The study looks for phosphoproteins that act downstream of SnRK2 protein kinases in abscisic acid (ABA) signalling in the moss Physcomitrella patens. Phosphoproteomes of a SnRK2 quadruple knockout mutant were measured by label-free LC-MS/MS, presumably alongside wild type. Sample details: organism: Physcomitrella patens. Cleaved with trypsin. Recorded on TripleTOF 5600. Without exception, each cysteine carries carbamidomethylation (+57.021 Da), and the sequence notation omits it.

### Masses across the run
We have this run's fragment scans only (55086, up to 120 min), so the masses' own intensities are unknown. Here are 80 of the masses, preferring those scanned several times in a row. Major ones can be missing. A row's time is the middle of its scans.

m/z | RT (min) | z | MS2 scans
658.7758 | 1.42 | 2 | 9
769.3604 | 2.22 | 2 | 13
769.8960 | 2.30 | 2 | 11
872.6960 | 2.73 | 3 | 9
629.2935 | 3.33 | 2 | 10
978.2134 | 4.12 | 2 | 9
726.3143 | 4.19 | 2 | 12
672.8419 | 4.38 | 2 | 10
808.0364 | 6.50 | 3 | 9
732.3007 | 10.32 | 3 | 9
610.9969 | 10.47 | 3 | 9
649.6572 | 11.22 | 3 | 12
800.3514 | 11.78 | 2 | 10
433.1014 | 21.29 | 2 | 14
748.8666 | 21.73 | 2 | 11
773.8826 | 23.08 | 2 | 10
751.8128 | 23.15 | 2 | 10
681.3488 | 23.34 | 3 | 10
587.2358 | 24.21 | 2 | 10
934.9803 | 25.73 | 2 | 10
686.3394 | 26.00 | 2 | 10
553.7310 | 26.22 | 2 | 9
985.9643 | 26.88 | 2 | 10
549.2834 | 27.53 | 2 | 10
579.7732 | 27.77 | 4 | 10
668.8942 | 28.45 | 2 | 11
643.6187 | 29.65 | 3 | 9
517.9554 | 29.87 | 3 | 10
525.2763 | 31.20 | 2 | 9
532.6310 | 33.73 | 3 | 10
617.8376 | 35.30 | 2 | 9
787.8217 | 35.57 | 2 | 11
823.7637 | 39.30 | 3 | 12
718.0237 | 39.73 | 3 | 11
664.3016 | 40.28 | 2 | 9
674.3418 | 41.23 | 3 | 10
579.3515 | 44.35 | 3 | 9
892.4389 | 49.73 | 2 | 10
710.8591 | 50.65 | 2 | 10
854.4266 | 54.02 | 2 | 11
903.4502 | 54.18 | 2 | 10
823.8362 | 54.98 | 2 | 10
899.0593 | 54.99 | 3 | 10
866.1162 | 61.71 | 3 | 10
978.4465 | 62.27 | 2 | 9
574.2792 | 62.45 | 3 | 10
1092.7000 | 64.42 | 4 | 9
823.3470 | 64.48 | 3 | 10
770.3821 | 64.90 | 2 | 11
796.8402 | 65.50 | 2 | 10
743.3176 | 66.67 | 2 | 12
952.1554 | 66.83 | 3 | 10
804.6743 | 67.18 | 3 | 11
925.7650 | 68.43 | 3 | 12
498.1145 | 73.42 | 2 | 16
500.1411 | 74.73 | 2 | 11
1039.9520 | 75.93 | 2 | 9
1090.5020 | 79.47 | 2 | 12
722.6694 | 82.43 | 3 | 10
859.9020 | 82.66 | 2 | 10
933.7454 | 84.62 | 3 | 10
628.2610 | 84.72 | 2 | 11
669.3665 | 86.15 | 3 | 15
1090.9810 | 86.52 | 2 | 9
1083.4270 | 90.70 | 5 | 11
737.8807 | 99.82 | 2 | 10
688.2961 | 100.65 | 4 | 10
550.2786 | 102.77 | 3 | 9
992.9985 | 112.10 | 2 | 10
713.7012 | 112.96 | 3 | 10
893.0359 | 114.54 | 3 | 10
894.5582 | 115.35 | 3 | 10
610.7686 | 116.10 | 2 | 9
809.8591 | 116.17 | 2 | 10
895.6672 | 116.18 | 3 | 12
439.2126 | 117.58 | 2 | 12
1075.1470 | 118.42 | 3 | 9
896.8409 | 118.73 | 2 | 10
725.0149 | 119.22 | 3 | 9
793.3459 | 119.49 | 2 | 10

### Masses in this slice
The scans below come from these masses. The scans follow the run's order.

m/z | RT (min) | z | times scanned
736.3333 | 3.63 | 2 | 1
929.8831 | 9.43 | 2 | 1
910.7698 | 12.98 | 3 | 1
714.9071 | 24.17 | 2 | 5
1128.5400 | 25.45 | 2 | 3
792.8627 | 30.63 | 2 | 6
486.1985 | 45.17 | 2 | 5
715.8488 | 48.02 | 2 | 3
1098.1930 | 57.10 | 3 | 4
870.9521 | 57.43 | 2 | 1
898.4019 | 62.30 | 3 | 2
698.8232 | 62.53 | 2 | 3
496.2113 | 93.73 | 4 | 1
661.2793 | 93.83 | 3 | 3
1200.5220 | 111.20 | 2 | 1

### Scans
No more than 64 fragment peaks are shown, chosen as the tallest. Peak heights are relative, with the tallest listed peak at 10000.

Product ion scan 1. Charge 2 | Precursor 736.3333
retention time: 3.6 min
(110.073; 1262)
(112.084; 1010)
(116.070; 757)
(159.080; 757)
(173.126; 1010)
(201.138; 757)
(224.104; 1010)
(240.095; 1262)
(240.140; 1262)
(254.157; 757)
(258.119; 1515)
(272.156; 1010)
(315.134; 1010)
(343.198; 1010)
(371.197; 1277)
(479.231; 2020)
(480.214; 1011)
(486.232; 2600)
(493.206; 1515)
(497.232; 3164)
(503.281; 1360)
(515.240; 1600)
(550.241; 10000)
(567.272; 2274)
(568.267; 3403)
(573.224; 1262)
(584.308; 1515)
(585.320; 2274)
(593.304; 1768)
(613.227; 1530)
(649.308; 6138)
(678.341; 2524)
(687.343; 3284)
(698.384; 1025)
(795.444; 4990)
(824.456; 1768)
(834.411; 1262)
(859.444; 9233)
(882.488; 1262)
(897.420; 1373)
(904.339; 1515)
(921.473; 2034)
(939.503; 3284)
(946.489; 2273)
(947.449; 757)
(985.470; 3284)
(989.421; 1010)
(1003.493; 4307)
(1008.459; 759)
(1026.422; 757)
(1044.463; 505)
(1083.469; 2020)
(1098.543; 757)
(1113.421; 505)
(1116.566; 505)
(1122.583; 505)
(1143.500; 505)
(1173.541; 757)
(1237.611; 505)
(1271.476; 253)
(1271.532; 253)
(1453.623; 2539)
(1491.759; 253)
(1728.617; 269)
Fragment assignments: 550.24 -> y5 | 649.31 -> y6 +V | 859.44 -> y8 +PI | 946.49 -> y9 +S | 1003.49 -> y10 +G | 1116.57 -> y11 +L | 613.23 -> b6 | 795.44 -> y8-CH4SO | 939.50 -> y10-CH4SO | 985.47 -> y10-H2O | 593.30 -> y12-H2O^2 | 371.20 -> b4-H3PO4 | 515.24 -> b6-H3PO4 | 824.46 -> b9-H3PO4 | 687.34 -> parent-H3PO4^2
Candidate: S[+79.9663]TSLGSPIVGGM[+15.9949]NR
Probability correct: 40%
Next best: STS[+79.9663]LGSPIVGGM[+15.9949]NR, 40%; ST[+79.9663]SLGSPIVGGM[+15.9949]NR, 10%
Positional isomers that this scan does not fully resolve.

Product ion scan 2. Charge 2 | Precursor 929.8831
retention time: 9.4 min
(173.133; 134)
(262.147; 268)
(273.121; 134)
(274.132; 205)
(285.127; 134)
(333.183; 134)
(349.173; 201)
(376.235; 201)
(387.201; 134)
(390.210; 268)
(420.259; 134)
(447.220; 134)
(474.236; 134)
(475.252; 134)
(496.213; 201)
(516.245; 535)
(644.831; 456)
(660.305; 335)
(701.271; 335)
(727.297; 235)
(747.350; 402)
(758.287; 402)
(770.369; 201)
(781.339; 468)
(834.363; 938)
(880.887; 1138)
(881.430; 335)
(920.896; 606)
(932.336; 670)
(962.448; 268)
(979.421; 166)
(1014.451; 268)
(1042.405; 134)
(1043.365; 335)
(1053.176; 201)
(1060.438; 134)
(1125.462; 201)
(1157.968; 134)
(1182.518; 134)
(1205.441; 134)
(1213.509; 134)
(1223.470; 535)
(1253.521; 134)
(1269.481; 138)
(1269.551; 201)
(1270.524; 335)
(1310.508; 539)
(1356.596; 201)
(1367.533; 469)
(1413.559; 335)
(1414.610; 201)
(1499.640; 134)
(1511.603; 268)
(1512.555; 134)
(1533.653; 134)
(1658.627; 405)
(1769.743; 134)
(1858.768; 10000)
Fragment assignments: 262.15 -> y2 +SR | 333.18 -> y3 +A | 390.21 -> y4 +G | 701.27 -> y7 +SGS[+79.9663] | 758.29 -> y8 +G | 932.34 -> y10 +SS | 1223.47 -> y12 +YQ | 1310.51 -> y13 +S | 1367.53 -> y14 +G | 1511.60 -> y16 +GS | 1658.63 -> y17 +F | 1014.45 -> b10 | 516.25 -> y6-H3PO4 | 660.31 -> y8-H3PO4 | 747.35 -> y9-H3PO4 | 834.36 -> y10-H3PO4 | 962.45 -> y11-H3PO4 | 1042.41 -> y11-H2O | 1043.37 -> y11-NH3 | 1205.44 -> y12-H2O | 1269.55 -> y14-H3PO4 | 1356.60 -> y15-H3PO4 | 387.20 -> b4-H2O | 474.24 -> b5-H2O | 781.34 -> b8-H2O | 1499.64 -> b17-H3PO4 | 880.89 -> parent-H3PO4^2 | 920.90 -> parent-H2O^2 | 1858.77 -> parent
Candidate: SIFGSGSYQSSGSGS[+79.9663]GASR
Probability correct: 80%
Next best: SIFGSGSYQSSGS[+79.9663]GSGASR, 15%
Positional isomers that this scan does not fully resolve.

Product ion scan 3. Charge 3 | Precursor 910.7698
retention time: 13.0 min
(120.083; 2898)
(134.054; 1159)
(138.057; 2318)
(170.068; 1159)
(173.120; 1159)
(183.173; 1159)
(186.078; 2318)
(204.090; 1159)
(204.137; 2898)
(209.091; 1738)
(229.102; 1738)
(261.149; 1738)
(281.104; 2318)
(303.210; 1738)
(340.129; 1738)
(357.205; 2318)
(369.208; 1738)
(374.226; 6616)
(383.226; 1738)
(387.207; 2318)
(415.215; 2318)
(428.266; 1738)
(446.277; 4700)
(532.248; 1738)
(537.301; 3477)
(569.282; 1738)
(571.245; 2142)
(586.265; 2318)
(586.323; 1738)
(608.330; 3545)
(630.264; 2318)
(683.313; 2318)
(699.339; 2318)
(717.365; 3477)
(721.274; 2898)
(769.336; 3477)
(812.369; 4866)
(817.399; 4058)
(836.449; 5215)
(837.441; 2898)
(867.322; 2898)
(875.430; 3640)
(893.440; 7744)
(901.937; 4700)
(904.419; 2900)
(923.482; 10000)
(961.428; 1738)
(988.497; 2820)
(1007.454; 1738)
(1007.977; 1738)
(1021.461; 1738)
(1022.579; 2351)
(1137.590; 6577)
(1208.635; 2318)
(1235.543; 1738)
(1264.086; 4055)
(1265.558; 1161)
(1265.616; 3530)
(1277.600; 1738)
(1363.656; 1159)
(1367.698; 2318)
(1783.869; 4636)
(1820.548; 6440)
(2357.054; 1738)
Fragment assignments: 204.14 -> y2 +GK | 537.30 -> y5 +YAV | 608.33 -> y6 +A | 836.45 -> y8 +EV | 923.48 -> y9 +S | 1137.59 -> y11 +DV | 569.28 -> y11^2 | 1208.64 -> y12 +A | 1265.62 -> y13 +G | 586.32 -> b6 | 717.37 -> b7 +M | 875.43 -> b9 +SA | 988.50 -> b10 +L | 1277.60 -> b12 +CE | 2357.05 -> b23 | 383.23 -> b4-H2O | 699.34 -> b7-H2O | 415.22 -> internal VSEV
Candidate: ISSINAMSALCESTGADVSEVAYAVGK
Probability correct: 99%

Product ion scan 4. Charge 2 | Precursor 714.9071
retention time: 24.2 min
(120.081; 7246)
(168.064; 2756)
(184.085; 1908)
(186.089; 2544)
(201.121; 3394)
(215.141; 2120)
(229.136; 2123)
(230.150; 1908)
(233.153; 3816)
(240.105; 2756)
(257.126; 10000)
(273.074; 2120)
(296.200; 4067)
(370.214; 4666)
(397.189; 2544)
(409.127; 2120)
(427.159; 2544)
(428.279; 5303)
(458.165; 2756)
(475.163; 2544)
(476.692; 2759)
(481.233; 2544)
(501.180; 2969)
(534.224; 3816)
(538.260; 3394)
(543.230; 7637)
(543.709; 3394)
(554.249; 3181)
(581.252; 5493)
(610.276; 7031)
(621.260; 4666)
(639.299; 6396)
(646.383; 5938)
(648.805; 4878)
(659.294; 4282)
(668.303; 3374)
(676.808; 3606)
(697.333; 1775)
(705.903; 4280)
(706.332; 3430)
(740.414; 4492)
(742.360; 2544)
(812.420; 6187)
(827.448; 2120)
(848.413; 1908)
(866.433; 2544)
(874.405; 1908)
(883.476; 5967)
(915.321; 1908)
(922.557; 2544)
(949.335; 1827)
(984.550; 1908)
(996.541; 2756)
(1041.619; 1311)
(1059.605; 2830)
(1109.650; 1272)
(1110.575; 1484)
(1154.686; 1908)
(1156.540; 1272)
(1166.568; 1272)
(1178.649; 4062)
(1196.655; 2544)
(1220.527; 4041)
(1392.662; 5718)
Fragment assignments: 233.15 -> y2 +LT | 1059.61 -> y12 | 186.09 -> b2 +NA | 257.13 -> b3 +A | 370.21 -> b4 +I | 812.42 -> b10 | 883.48 -> b11 +A | 996.54 -> b12 +I | 1109.65 -> b13 +L | 1196.66 -> b14 +S | 215.14 -> y2-H2O | 1041.62 -> y12-H2O | 1154.69 -> y13-H2O | 538.26 -> b7-NH3 | 866.43 -> b11-NH3 | 1178.65 -> b14-H2O | 705.90 -> parent-H2O^2
Candidate: NAAIGGAVTGAILSLT
Probability correct: 99%

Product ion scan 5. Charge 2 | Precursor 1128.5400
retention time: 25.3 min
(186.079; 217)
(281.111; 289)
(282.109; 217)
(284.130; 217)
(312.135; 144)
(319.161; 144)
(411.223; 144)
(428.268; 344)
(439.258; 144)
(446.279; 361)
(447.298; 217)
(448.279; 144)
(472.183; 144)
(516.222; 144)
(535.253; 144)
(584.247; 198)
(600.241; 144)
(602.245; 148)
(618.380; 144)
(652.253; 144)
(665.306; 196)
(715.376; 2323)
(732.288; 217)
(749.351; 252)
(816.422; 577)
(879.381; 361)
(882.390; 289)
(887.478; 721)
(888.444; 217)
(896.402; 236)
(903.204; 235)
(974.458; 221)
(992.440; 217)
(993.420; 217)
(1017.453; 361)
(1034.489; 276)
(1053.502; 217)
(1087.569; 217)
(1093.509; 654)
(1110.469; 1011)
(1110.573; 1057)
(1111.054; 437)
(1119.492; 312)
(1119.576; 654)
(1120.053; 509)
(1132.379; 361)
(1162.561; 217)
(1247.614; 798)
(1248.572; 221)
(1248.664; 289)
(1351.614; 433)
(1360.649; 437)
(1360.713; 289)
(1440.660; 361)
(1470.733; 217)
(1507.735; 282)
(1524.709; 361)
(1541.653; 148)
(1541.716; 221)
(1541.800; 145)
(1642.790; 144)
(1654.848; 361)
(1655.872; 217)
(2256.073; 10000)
Fragment assignments: 319.16 -> y3 +DGK | 715.38 -> y6 +PWL | 816.42 -> y7 +T | 887.48 -> y8 +A | 1087.57 -> y10 +TV | 1247.61 -> y11 +C | 1360.71 -> y12 +L | 1507.74 -> y13 +F | 1654.85 -> y14 +F | 602.25 -> b6 | 896.40 -> b8 +FF | 1440.66 -> b13 | 1541.72 -> b14 +T | 312.14 -> b3-H2O | 584.25 -> b6-H2O | 732.29 -> b7-NH3 | 992.44 -> b9-NH3 | 1351.61 -> b12-H2O | 1524.71 -> b14-NH3 | 2256.07 -> parent
Candidate: NTNGSQFFLCTVATPWLDGK
Probability correct: 90%

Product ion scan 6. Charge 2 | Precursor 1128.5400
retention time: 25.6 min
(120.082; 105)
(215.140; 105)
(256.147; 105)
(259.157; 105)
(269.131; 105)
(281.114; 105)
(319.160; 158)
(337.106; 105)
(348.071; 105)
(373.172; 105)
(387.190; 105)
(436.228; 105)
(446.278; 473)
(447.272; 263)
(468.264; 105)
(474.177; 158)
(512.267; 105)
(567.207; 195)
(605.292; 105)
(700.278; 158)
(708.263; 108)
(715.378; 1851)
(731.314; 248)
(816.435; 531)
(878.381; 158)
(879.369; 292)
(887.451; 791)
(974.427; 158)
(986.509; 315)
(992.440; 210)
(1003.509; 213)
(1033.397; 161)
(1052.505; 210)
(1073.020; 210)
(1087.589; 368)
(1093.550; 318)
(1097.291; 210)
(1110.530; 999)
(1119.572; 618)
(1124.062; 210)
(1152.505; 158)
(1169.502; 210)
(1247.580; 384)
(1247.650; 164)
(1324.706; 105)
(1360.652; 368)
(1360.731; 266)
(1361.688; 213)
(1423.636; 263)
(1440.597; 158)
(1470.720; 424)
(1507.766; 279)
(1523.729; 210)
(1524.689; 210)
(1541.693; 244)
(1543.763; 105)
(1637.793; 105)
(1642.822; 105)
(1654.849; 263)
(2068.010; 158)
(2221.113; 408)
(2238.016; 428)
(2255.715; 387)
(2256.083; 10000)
The same precursor as scan 5 and at about the same time. The peaks in common include scan 5's b14, y3, y6, y7, y10, y13 and y14.
Fragment assignments: 319.16 -> y3 +DGK | 715.38 -> y6 +PWL | 816.44 -> y7 +T | 887.45 -> y8 +A | 1087.59 -> y10 +TV | 1507.77 -> y13 +FLC | 1654.85 -> y14 +F | 1169.50 -> b10 | 1541.69 -> b14 | 1637.79 -> y14-NH3 | 731.31 -> b7-H2O | 878.38 -> b8-H2O | 879.37 -> b8-NH3 | 992.44 -> b9-NH3 | 1423.64 -> b13-NH3 | 1524.69 -> b14-NH3 | 2256.08 -> parent | 120.08 -> Imm-F
Candidate: NTNGSQFFLCTVATPWLDGK
Probability correct: 90%

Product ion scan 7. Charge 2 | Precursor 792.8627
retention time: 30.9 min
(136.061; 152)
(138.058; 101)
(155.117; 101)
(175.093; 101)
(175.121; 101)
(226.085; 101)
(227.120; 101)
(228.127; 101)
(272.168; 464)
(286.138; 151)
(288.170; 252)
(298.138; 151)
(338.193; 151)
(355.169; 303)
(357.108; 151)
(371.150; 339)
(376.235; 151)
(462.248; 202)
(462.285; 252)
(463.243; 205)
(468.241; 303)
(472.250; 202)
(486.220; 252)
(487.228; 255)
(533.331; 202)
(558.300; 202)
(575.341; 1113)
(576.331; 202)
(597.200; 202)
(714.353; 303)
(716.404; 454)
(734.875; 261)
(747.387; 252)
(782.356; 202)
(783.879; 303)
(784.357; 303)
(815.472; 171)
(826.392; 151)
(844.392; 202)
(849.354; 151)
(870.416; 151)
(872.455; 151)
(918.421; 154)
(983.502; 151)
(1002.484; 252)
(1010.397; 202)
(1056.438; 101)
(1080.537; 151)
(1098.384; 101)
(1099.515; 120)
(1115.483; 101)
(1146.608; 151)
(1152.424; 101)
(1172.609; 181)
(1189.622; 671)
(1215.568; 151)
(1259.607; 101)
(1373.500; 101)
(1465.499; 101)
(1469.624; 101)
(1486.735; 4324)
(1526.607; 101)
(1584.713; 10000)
Fragment assignments: 175.12 -> y1 +R | 272.17 -> y2 +P | 575.34 -> y4 +FR | 747.39 -> y6 +GD | 1189.62 -> y11 | 1010.40 -> b10 | 844.39 -> y7-NH3 | 1002.48 -> y9-NH3 | 298.14 -> b3-H3PO4 | 468.24 -> b5-H3PO4 | 1215.57 -> b12-H3PO4 | 784.36 -> parent-NH3^2
Candidate: S[+79.9663]IDGLSANGDFRPR
Probability correct: 90%

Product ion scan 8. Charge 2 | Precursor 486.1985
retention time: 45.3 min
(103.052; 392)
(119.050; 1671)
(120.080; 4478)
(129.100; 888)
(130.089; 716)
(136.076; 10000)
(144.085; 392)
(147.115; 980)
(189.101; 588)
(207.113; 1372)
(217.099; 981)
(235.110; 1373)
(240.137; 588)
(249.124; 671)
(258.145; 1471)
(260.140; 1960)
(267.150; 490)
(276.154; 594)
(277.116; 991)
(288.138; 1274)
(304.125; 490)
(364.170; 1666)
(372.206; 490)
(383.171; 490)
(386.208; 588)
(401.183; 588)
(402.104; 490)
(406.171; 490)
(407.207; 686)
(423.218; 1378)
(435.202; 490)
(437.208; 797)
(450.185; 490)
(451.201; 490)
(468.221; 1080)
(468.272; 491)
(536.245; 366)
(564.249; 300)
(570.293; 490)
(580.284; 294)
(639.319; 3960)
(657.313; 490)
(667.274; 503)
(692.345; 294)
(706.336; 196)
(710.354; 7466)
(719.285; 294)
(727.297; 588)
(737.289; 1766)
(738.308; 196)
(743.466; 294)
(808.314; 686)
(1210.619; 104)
Fragment assignments: 147.12 -> y1 +K | 276.15 -> y2 +E | 423.22 -> y3 +F | 570.29 -> y4 +F | 737.29 -> y5 +S[+79.9663] | 808.31 -> y6 +A | 235.11 -> b2 +YA | 402.10 -> b3 +S[+79.9663] | 129.10 -> y1-H2O | 258.15 -> y2-H2O | 639.32 -> y5-H3PO4 | 719.29 -> y5-H2O | 710.35 -> y6-H3PO4 | 217.10 -> b2-H2O | 304.13 -> b3-H3PO4 | 451.20 -> b4-H3PO4 | 727.30 -> b6-H3PO4 | 207.11 -> a2 | 437.21 -> parent-H3PO4^2 | 249.12 -> internal FE-CO | 277.12 -> internal FE | 120.08 -> Imm-F | 136.08 -> Imm-Y
Candidate: YAS[+79.9663]FFEK
Probability correct: 99%

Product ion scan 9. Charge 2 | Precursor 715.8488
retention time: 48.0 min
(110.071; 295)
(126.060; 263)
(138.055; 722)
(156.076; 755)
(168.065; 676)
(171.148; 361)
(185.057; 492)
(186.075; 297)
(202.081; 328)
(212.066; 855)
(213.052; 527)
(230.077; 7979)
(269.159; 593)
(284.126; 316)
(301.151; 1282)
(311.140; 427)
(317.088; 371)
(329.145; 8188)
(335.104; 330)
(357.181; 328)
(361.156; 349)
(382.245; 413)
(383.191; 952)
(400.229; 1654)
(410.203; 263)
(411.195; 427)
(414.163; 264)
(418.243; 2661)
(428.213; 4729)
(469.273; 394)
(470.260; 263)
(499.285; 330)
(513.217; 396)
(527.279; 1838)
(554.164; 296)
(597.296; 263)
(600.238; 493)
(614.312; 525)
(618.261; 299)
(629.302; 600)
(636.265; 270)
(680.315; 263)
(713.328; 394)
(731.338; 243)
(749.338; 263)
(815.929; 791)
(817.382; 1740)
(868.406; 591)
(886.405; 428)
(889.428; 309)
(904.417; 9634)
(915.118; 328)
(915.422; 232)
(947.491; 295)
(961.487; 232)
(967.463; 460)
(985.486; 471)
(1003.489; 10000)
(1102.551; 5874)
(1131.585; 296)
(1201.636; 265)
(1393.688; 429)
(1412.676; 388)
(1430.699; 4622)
Fragment assignments: 156.08 -> y1 +H | 269.16 -> y2 +L | 382.25 -> y3 +L | 469.27 -> y4 +S | 629.30 -> y5 +C | 817.38 -> y7 +TS | 904.42 -> y8 +S | 1003.49 -> y9 +V | 1102.55 -> y10 +V | 1201.64 -> y11 +V | 230.08 -> b2 +DN | 329.15 -> b3 +V | 428.21 -> b4 +V | 527.28 -> b5 +V | 614.31 -> b6 +S | 886.41 -> y8-H2O | 985.49 -> y9-H2O | 212.07 -> b2-H2O | 213.05 -> b2-NH3 | 410.20 -> b4-H2O | 597.30 -> b6-NH3 | 202.08 -> a2 | 301.15 -> a3 | 499.29 -> a5 | 110.07 -> Imm-H
Candidate: DNVVVSTSCSLLH
Probability correct: 99%

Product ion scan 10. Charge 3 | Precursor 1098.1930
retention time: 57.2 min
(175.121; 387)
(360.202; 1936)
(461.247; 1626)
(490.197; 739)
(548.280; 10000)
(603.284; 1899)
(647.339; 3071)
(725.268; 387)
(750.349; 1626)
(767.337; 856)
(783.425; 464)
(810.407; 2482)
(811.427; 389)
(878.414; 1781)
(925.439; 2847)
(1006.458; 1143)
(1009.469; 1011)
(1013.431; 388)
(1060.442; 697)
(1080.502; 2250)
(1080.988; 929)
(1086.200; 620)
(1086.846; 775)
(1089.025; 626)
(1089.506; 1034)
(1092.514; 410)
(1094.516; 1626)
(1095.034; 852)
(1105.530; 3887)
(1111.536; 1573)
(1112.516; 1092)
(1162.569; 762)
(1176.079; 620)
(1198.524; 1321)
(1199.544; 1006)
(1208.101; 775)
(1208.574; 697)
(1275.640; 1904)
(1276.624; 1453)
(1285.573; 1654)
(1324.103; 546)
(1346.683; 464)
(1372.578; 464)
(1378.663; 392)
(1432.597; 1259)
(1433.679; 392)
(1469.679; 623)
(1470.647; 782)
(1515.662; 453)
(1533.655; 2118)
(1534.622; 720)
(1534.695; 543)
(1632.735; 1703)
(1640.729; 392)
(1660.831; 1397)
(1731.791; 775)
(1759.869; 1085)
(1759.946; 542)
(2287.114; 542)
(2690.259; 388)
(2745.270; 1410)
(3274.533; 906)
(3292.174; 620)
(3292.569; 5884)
Fragment assignments: 175.12 -> y1 +R | 360.20 -> y3 +GQ | 461.25 -> y4 +T | 548.28 -> y5 +S | 647.34 -> y6 +V | 810.41 -> y7 +Y | 925.44 -> y8 +D | 1111.54 -> y9 +W | 1285.57 -> y11 +SS | 1432.60 -> y12 +M[+15.9949] | 1533.66 -> y13 +T | 767.34 -> y13^2 | 1632.74 -> y14 +V | 1731.79 -> y15 +V | 1009.47 -> y18^2 +GTQ | 1094.52 -> y20^2 +GL | 2287.11 -> y21 +V | 1208.10 -> y23^2 +GA | 2690.26 -> y25 +FQ | 490.20 -> b5 | 603.28 -> b6 +L | 750.35 -> b7 +F | 878.41 -> b8 +Q | 1006.46 -> b10 +GA | 1105.53 -> b11 +V | 1162.57 -> b12 +G | 1275.64 -> b13 +L | 1660.83 -> b17 | 2745.27 -> b26 | 1515.66 -> y13-H2O | 1176.08 -> y23-CH4SO^2 | 1092.51 -> parent-NH3^3 | 3292.57 -> parent
Candidate: GM[+15.9949]VDALFQGAVGLGTQVVTM[+15.9949]SSWDYVSTGQR
Probability correct: 99%

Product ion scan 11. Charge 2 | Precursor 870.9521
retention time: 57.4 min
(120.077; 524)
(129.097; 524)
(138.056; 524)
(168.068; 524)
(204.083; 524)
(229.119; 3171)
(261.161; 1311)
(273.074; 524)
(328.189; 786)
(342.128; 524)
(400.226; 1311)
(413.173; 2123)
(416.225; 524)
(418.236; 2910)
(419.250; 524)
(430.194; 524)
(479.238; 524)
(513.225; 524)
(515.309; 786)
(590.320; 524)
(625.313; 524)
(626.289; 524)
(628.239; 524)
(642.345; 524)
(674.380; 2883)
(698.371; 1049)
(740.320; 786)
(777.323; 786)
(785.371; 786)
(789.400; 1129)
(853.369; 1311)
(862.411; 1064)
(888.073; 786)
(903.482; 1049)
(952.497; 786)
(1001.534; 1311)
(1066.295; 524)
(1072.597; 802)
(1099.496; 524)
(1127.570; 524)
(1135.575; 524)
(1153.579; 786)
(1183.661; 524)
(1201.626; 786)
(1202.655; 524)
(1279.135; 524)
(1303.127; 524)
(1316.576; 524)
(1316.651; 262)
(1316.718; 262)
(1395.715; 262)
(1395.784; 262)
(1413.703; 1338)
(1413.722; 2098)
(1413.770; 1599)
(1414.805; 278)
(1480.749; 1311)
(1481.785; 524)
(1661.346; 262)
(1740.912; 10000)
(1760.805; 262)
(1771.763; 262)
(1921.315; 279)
Fragment assignments: 261.16 -> y2 +KN | 674.38 -> y6 | 789.40 -> y7 +D | 1072.60 -> y10 +AVL | 1201.63 -> y11 +E | 1316.65 -> y12 +D | 1413.72 -> y13 +P | 229.12 -> b2 +VE | 328.19 -> b3 +V | 952.50 -> b9 | 1480.75 -> b14 | 1395.72 -> y13-H2O | 698.37 -> y13-H2O^2 | 342.13 -> internal PDE | 430.19 -> internal DNTV
Candidate: VEVPDEAVLDNTVVKN
Probability correct: 99%

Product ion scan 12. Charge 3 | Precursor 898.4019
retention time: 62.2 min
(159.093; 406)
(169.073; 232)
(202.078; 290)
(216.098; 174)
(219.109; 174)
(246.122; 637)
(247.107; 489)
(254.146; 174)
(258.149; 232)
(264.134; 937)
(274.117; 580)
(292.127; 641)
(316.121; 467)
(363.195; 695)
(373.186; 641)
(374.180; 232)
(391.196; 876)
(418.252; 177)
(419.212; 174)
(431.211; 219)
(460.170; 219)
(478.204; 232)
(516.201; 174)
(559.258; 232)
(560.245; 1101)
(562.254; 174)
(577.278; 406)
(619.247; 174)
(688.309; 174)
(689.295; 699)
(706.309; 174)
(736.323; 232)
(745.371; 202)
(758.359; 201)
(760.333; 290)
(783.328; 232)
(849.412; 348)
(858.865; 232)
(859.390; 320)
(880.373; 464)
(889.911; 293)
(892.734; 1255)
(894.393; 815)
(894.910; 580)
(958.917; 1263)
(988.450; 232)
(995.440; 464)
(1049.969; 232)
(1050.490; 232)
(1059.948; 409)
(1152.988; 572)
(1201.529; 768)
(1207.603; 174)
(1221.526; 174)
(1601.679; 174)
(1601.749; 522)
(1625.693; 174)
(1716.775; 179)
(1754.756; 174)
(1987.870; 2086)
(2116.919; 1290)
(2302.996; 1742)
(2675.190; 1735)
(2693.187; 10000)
Fragment assignments: 1207.60 -> y10 | 1601.75 -> y14 | 1716.78 -> y15 +D | 858.87 -> y15^2 | 894.39 -> y16^2 +A | 958.92 -> y17^2 +E | 1987.87 -> y18 +A | 2116.92 -> y19 +E | 2303.00 -> y20 +W | 1201.53 -> y21^2 +V | 292.13 -> b2 +QY | 391.20 -> b3 +V | 577.28 -> b4 +W | 706.31 -> b5 +E | 258.15 -> y2-H2O | 1049.97 -> y19-H2O^2 | 274.12 -> b2-H2O | 373.19 -> b3-H2O | 559.26 -> b4-H2O | 560.25 -> b4-NH3 | 688.31 -> b5-H2O | 689.30 -> b5-NH3 | 760.33 -> b6-NH3 | 264.13 -> a2 | 892.73 -> parent-NH3^3 | 2693.19 -> parent | 159.09 -> Imm-W
Candidate: QYVWEAEADSGSYTIREETDSEK
Probability correct: 90%

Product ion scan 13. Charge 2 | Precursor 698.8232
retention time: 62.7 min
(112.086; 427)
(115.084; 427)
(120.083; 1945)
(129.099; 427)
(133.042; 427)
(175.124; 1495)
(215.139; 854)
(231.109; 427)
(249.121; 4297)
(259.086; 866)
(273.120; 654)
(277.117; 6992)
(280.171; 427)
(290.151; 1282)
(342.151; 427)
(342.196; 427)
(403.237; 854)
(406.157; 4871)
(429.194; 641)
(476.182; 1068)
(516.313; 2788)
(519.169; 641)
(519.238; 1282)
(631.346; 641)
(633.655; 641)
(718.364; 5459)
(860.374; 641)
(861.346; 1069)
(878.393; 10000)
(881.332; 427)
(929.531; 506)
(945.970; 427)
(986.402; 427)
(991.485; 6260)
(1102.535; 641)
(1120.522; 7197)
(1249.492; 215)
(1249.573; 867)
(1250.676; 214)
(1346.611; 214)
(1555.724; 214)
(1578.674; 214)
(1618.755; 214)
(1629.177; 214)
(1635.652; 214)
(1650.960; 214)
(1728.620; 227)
Fragment assignments: 290.15 -> y2 +DR | 403.24 -> y3 +L | 516.31 -> y4 +L | 631.35 -> y5 +D | 718.36 -> y6 +S | 878.39 -> y7 +C | 991.49 -> y8 +L | 1120.52 -> y9 +E | 1249.57 -> y10 +E | 277.12 -> b2 +FE | 406.16 -> b3 +E | 519.24 -> b4 +L | 881.33 -> b7 +CSD | 273.12 -> y2-NH3 | 1102.54 -> y9-H2O | 249.12 -> a2 | 476.18 -> internal LCSD | 112.09 -> Imm-R-NH3 | 120.08 -> Imm-F | 133.04 -> Imm-C(cam)
Candidate: FEELCSDLLDR
Probability correct: 99%

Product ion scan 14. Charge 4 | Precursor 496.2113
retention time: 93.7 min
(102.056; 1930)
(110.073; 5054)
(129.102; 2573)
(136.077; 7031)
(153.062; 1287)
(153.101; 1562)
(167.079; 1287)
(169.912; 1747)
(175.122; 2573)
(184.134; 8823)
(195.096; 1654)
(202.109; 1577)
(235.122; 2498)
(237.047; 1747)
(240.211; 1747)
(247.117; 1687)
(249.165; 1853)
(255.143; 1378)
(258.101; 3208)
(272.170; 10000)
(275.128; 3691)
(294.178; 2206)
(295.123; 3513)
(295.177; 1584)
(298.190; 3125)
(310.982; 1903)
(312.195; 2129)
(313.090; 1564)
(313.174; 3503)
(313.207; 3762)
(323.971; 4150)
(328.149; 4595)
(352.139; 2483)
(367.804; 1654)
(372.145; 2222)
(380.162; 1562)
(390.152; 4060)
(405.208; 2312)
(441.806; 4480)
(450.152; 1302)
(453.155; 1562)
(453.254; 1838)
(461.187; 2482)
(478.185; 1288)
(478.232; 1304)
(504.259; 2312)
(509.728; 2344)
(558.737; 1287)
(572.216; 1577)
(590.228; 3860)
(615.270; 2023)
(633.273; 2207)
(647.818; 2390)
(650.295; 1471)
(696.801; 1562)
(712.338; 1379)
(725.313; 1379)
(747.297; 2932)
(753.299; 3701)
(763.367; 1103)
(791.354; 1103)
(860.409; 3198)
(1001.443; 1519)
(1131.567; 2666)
Fragment assignments: 175.12 -> y1 +R | 272.17 -> y2 +P | 558.74 -> y8^2 | 615.27 -> y9^2 +I | 696.80 -> y10^2 +Y | 275.13 -> b2 +HH | 390.15 -> b3 +D | 461.19 -> b4 +A | 590.23 -> b5 +E | 753.30 -> b6 +Y | 255.14 -> y2-NH3 | 504.26 -> y4-H3PO4 | 1131.57 -> y9-H3PO4 | 647.82 -> y10-H3PO4^2 | 712.34 -> y11-H3PO4^2 | 372.15 -> b3-H2O | 572.22 -> b5-H2O | 102.06 -> Imm-E | 110.07 -> Imm-H | 136.08 -> Imm-Y
Candidate: HHDAEYINDREYS[+79.9663]PR
Probability correct: 99%

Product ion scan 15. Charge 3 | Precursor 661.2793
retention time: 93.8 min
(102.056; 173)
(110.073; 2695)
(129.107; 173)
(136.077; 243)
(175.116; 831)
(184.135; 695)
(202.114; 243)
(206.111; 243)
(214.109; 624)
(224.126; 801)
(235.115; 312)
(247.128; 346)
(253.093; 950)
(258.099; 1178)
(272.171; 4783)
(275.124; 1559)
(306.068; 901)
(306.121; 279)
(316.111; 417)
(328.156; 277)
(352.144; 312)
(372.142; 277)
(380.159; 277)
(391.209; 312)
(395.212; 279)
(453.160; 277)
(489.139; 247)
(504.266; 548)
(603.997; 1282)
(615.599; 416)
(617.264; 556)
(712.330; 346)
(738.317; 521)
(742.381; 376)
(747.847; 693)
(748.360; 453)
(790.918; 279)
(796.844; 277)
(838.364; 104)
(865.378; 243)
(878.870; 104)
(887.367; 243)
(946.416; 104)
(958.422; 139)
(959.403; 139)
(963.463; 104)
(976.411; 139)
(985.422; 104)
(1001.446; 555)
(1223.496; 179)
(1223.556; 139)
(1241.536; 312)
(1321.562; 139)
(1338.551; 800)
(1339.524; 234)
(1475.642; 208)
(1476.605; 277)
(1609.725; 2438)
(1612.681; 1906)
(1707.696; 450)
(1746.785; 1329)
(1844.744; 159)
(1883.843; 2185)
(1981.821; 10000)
Same neutral mass as scan 14, at another charge and at about the same time. Recurring here: that scan's b2, y1 and y2.
Fragment assignments: 175.12 -> y1 +R | 272.17 -> y2 +P | 887.37 -> y6 | 796.84 -> y12^2 | 1707.70 -> y13 +D | 1844.74 -> y14 +H | 275.12 -> b2 +HH | 504.27 -> y4-H3PO4 | 712.33 -> y11-H3PO4^2 | 747.85 -> y12-H3PO4^2 | 1609.73 -> y13-H3PO4 | 1746.79 -> y14-H3PO4 | 372.14 -> b3-H2O | 617.26 -> b10-H2O^2 | 1612.68 -> b13-H3PO4 | 247.13 -> a2 | 1981.82 -> parent | 253.09 -> internal HD | 316.11 -> internal DAE | 110.07 -> Imm-H | 136.08 -> Imm-Y
Candidate: HHDAEYINDREYS[+79.9663]PR
Probability correct: 99%

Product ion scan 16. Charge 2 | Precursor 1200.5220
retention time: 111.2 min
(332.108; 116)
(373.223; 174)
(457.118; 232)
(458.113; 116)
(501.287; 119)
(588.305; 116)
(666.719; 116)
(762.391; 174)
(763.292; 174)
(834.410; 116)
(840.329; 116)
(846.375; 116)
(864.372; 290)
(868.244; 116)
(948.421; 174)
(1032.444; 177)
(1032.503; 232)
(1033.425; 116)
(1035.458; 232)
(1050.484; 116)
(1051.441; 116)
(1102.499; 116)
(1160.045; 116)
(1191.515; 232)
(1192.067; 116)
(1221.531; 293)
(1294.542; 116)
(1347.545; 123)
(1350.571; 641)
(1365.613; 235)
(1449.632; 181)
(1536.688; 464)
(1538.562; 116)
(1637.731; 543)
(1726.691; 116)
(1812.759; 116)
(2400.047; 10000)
Fragment assignments: 373.22 -> y3 +PTR | 501.29 -> y4 +Q | 588.31 -> y5 +S | 948.42 -> y9 | 1035.46 -> y10 +S | 1221.53 -> y12 +DA | 1350.57 -> y13 +E | 1449.63 -> y14 +V | 1536.69 -> y15 +S | 1637.73 -> y16 +T | 864.37 -> b9 | 1294.54 -> b13 | 1812.76 -> b19 | 1032.44 -> b11-H2O | 1347.55 -> b14-H2O | 1191.52 -> parent-H2O^2 | 2400.05 -> parent | 332.11 -> internal SED
Candidate: ASSSSEDVTSVEDASDASSSQPTR
Probability correct: 90%

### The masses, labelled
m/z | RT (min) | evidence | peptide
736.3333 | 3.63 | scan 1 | S[+79.9663]TSLGSPIVGGM[+15.9949]NR (site uncertain)
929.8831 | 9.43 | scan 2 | SIFGSGSYQSSGSGS[+79.9663]GASR (site uncertain)
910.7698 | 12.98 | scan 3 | ISSINAMSALCESTGADVSEVAYAVGK
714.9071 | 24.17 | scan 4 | NAAIGGAVTGAILSLT
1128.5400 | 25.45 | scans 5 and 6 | NTNGSQFFLCTVATPWLDGK
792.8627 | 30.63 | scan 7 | S[+79.9663]IDGLSANGDFRPR
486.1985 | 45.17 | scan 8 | YAS[+79.9663]FFEK
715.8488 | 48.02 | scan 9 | DNVVVSTSCSLLH
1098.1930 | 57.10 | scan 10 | GM[+15.9949]VDALFQGAVGLGTQVVTM[+15.9949]SSWDYVSTGQR
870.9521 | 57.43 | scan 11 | VEVPDEAVLDNTVVKN
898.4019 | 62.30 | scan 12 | QYVWEAEADSGSYTIREETDSEK
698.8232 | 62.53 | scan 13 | FEELCSDLLDR
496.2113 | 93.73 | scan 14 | HHDAEYINDREYS[+79.9663]PR
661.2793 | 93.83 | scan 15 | HHDAEYINDREYS[+79.9663]PR
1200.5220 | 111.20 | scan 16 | ASSSSEDVTSVEDASDASSSQPTR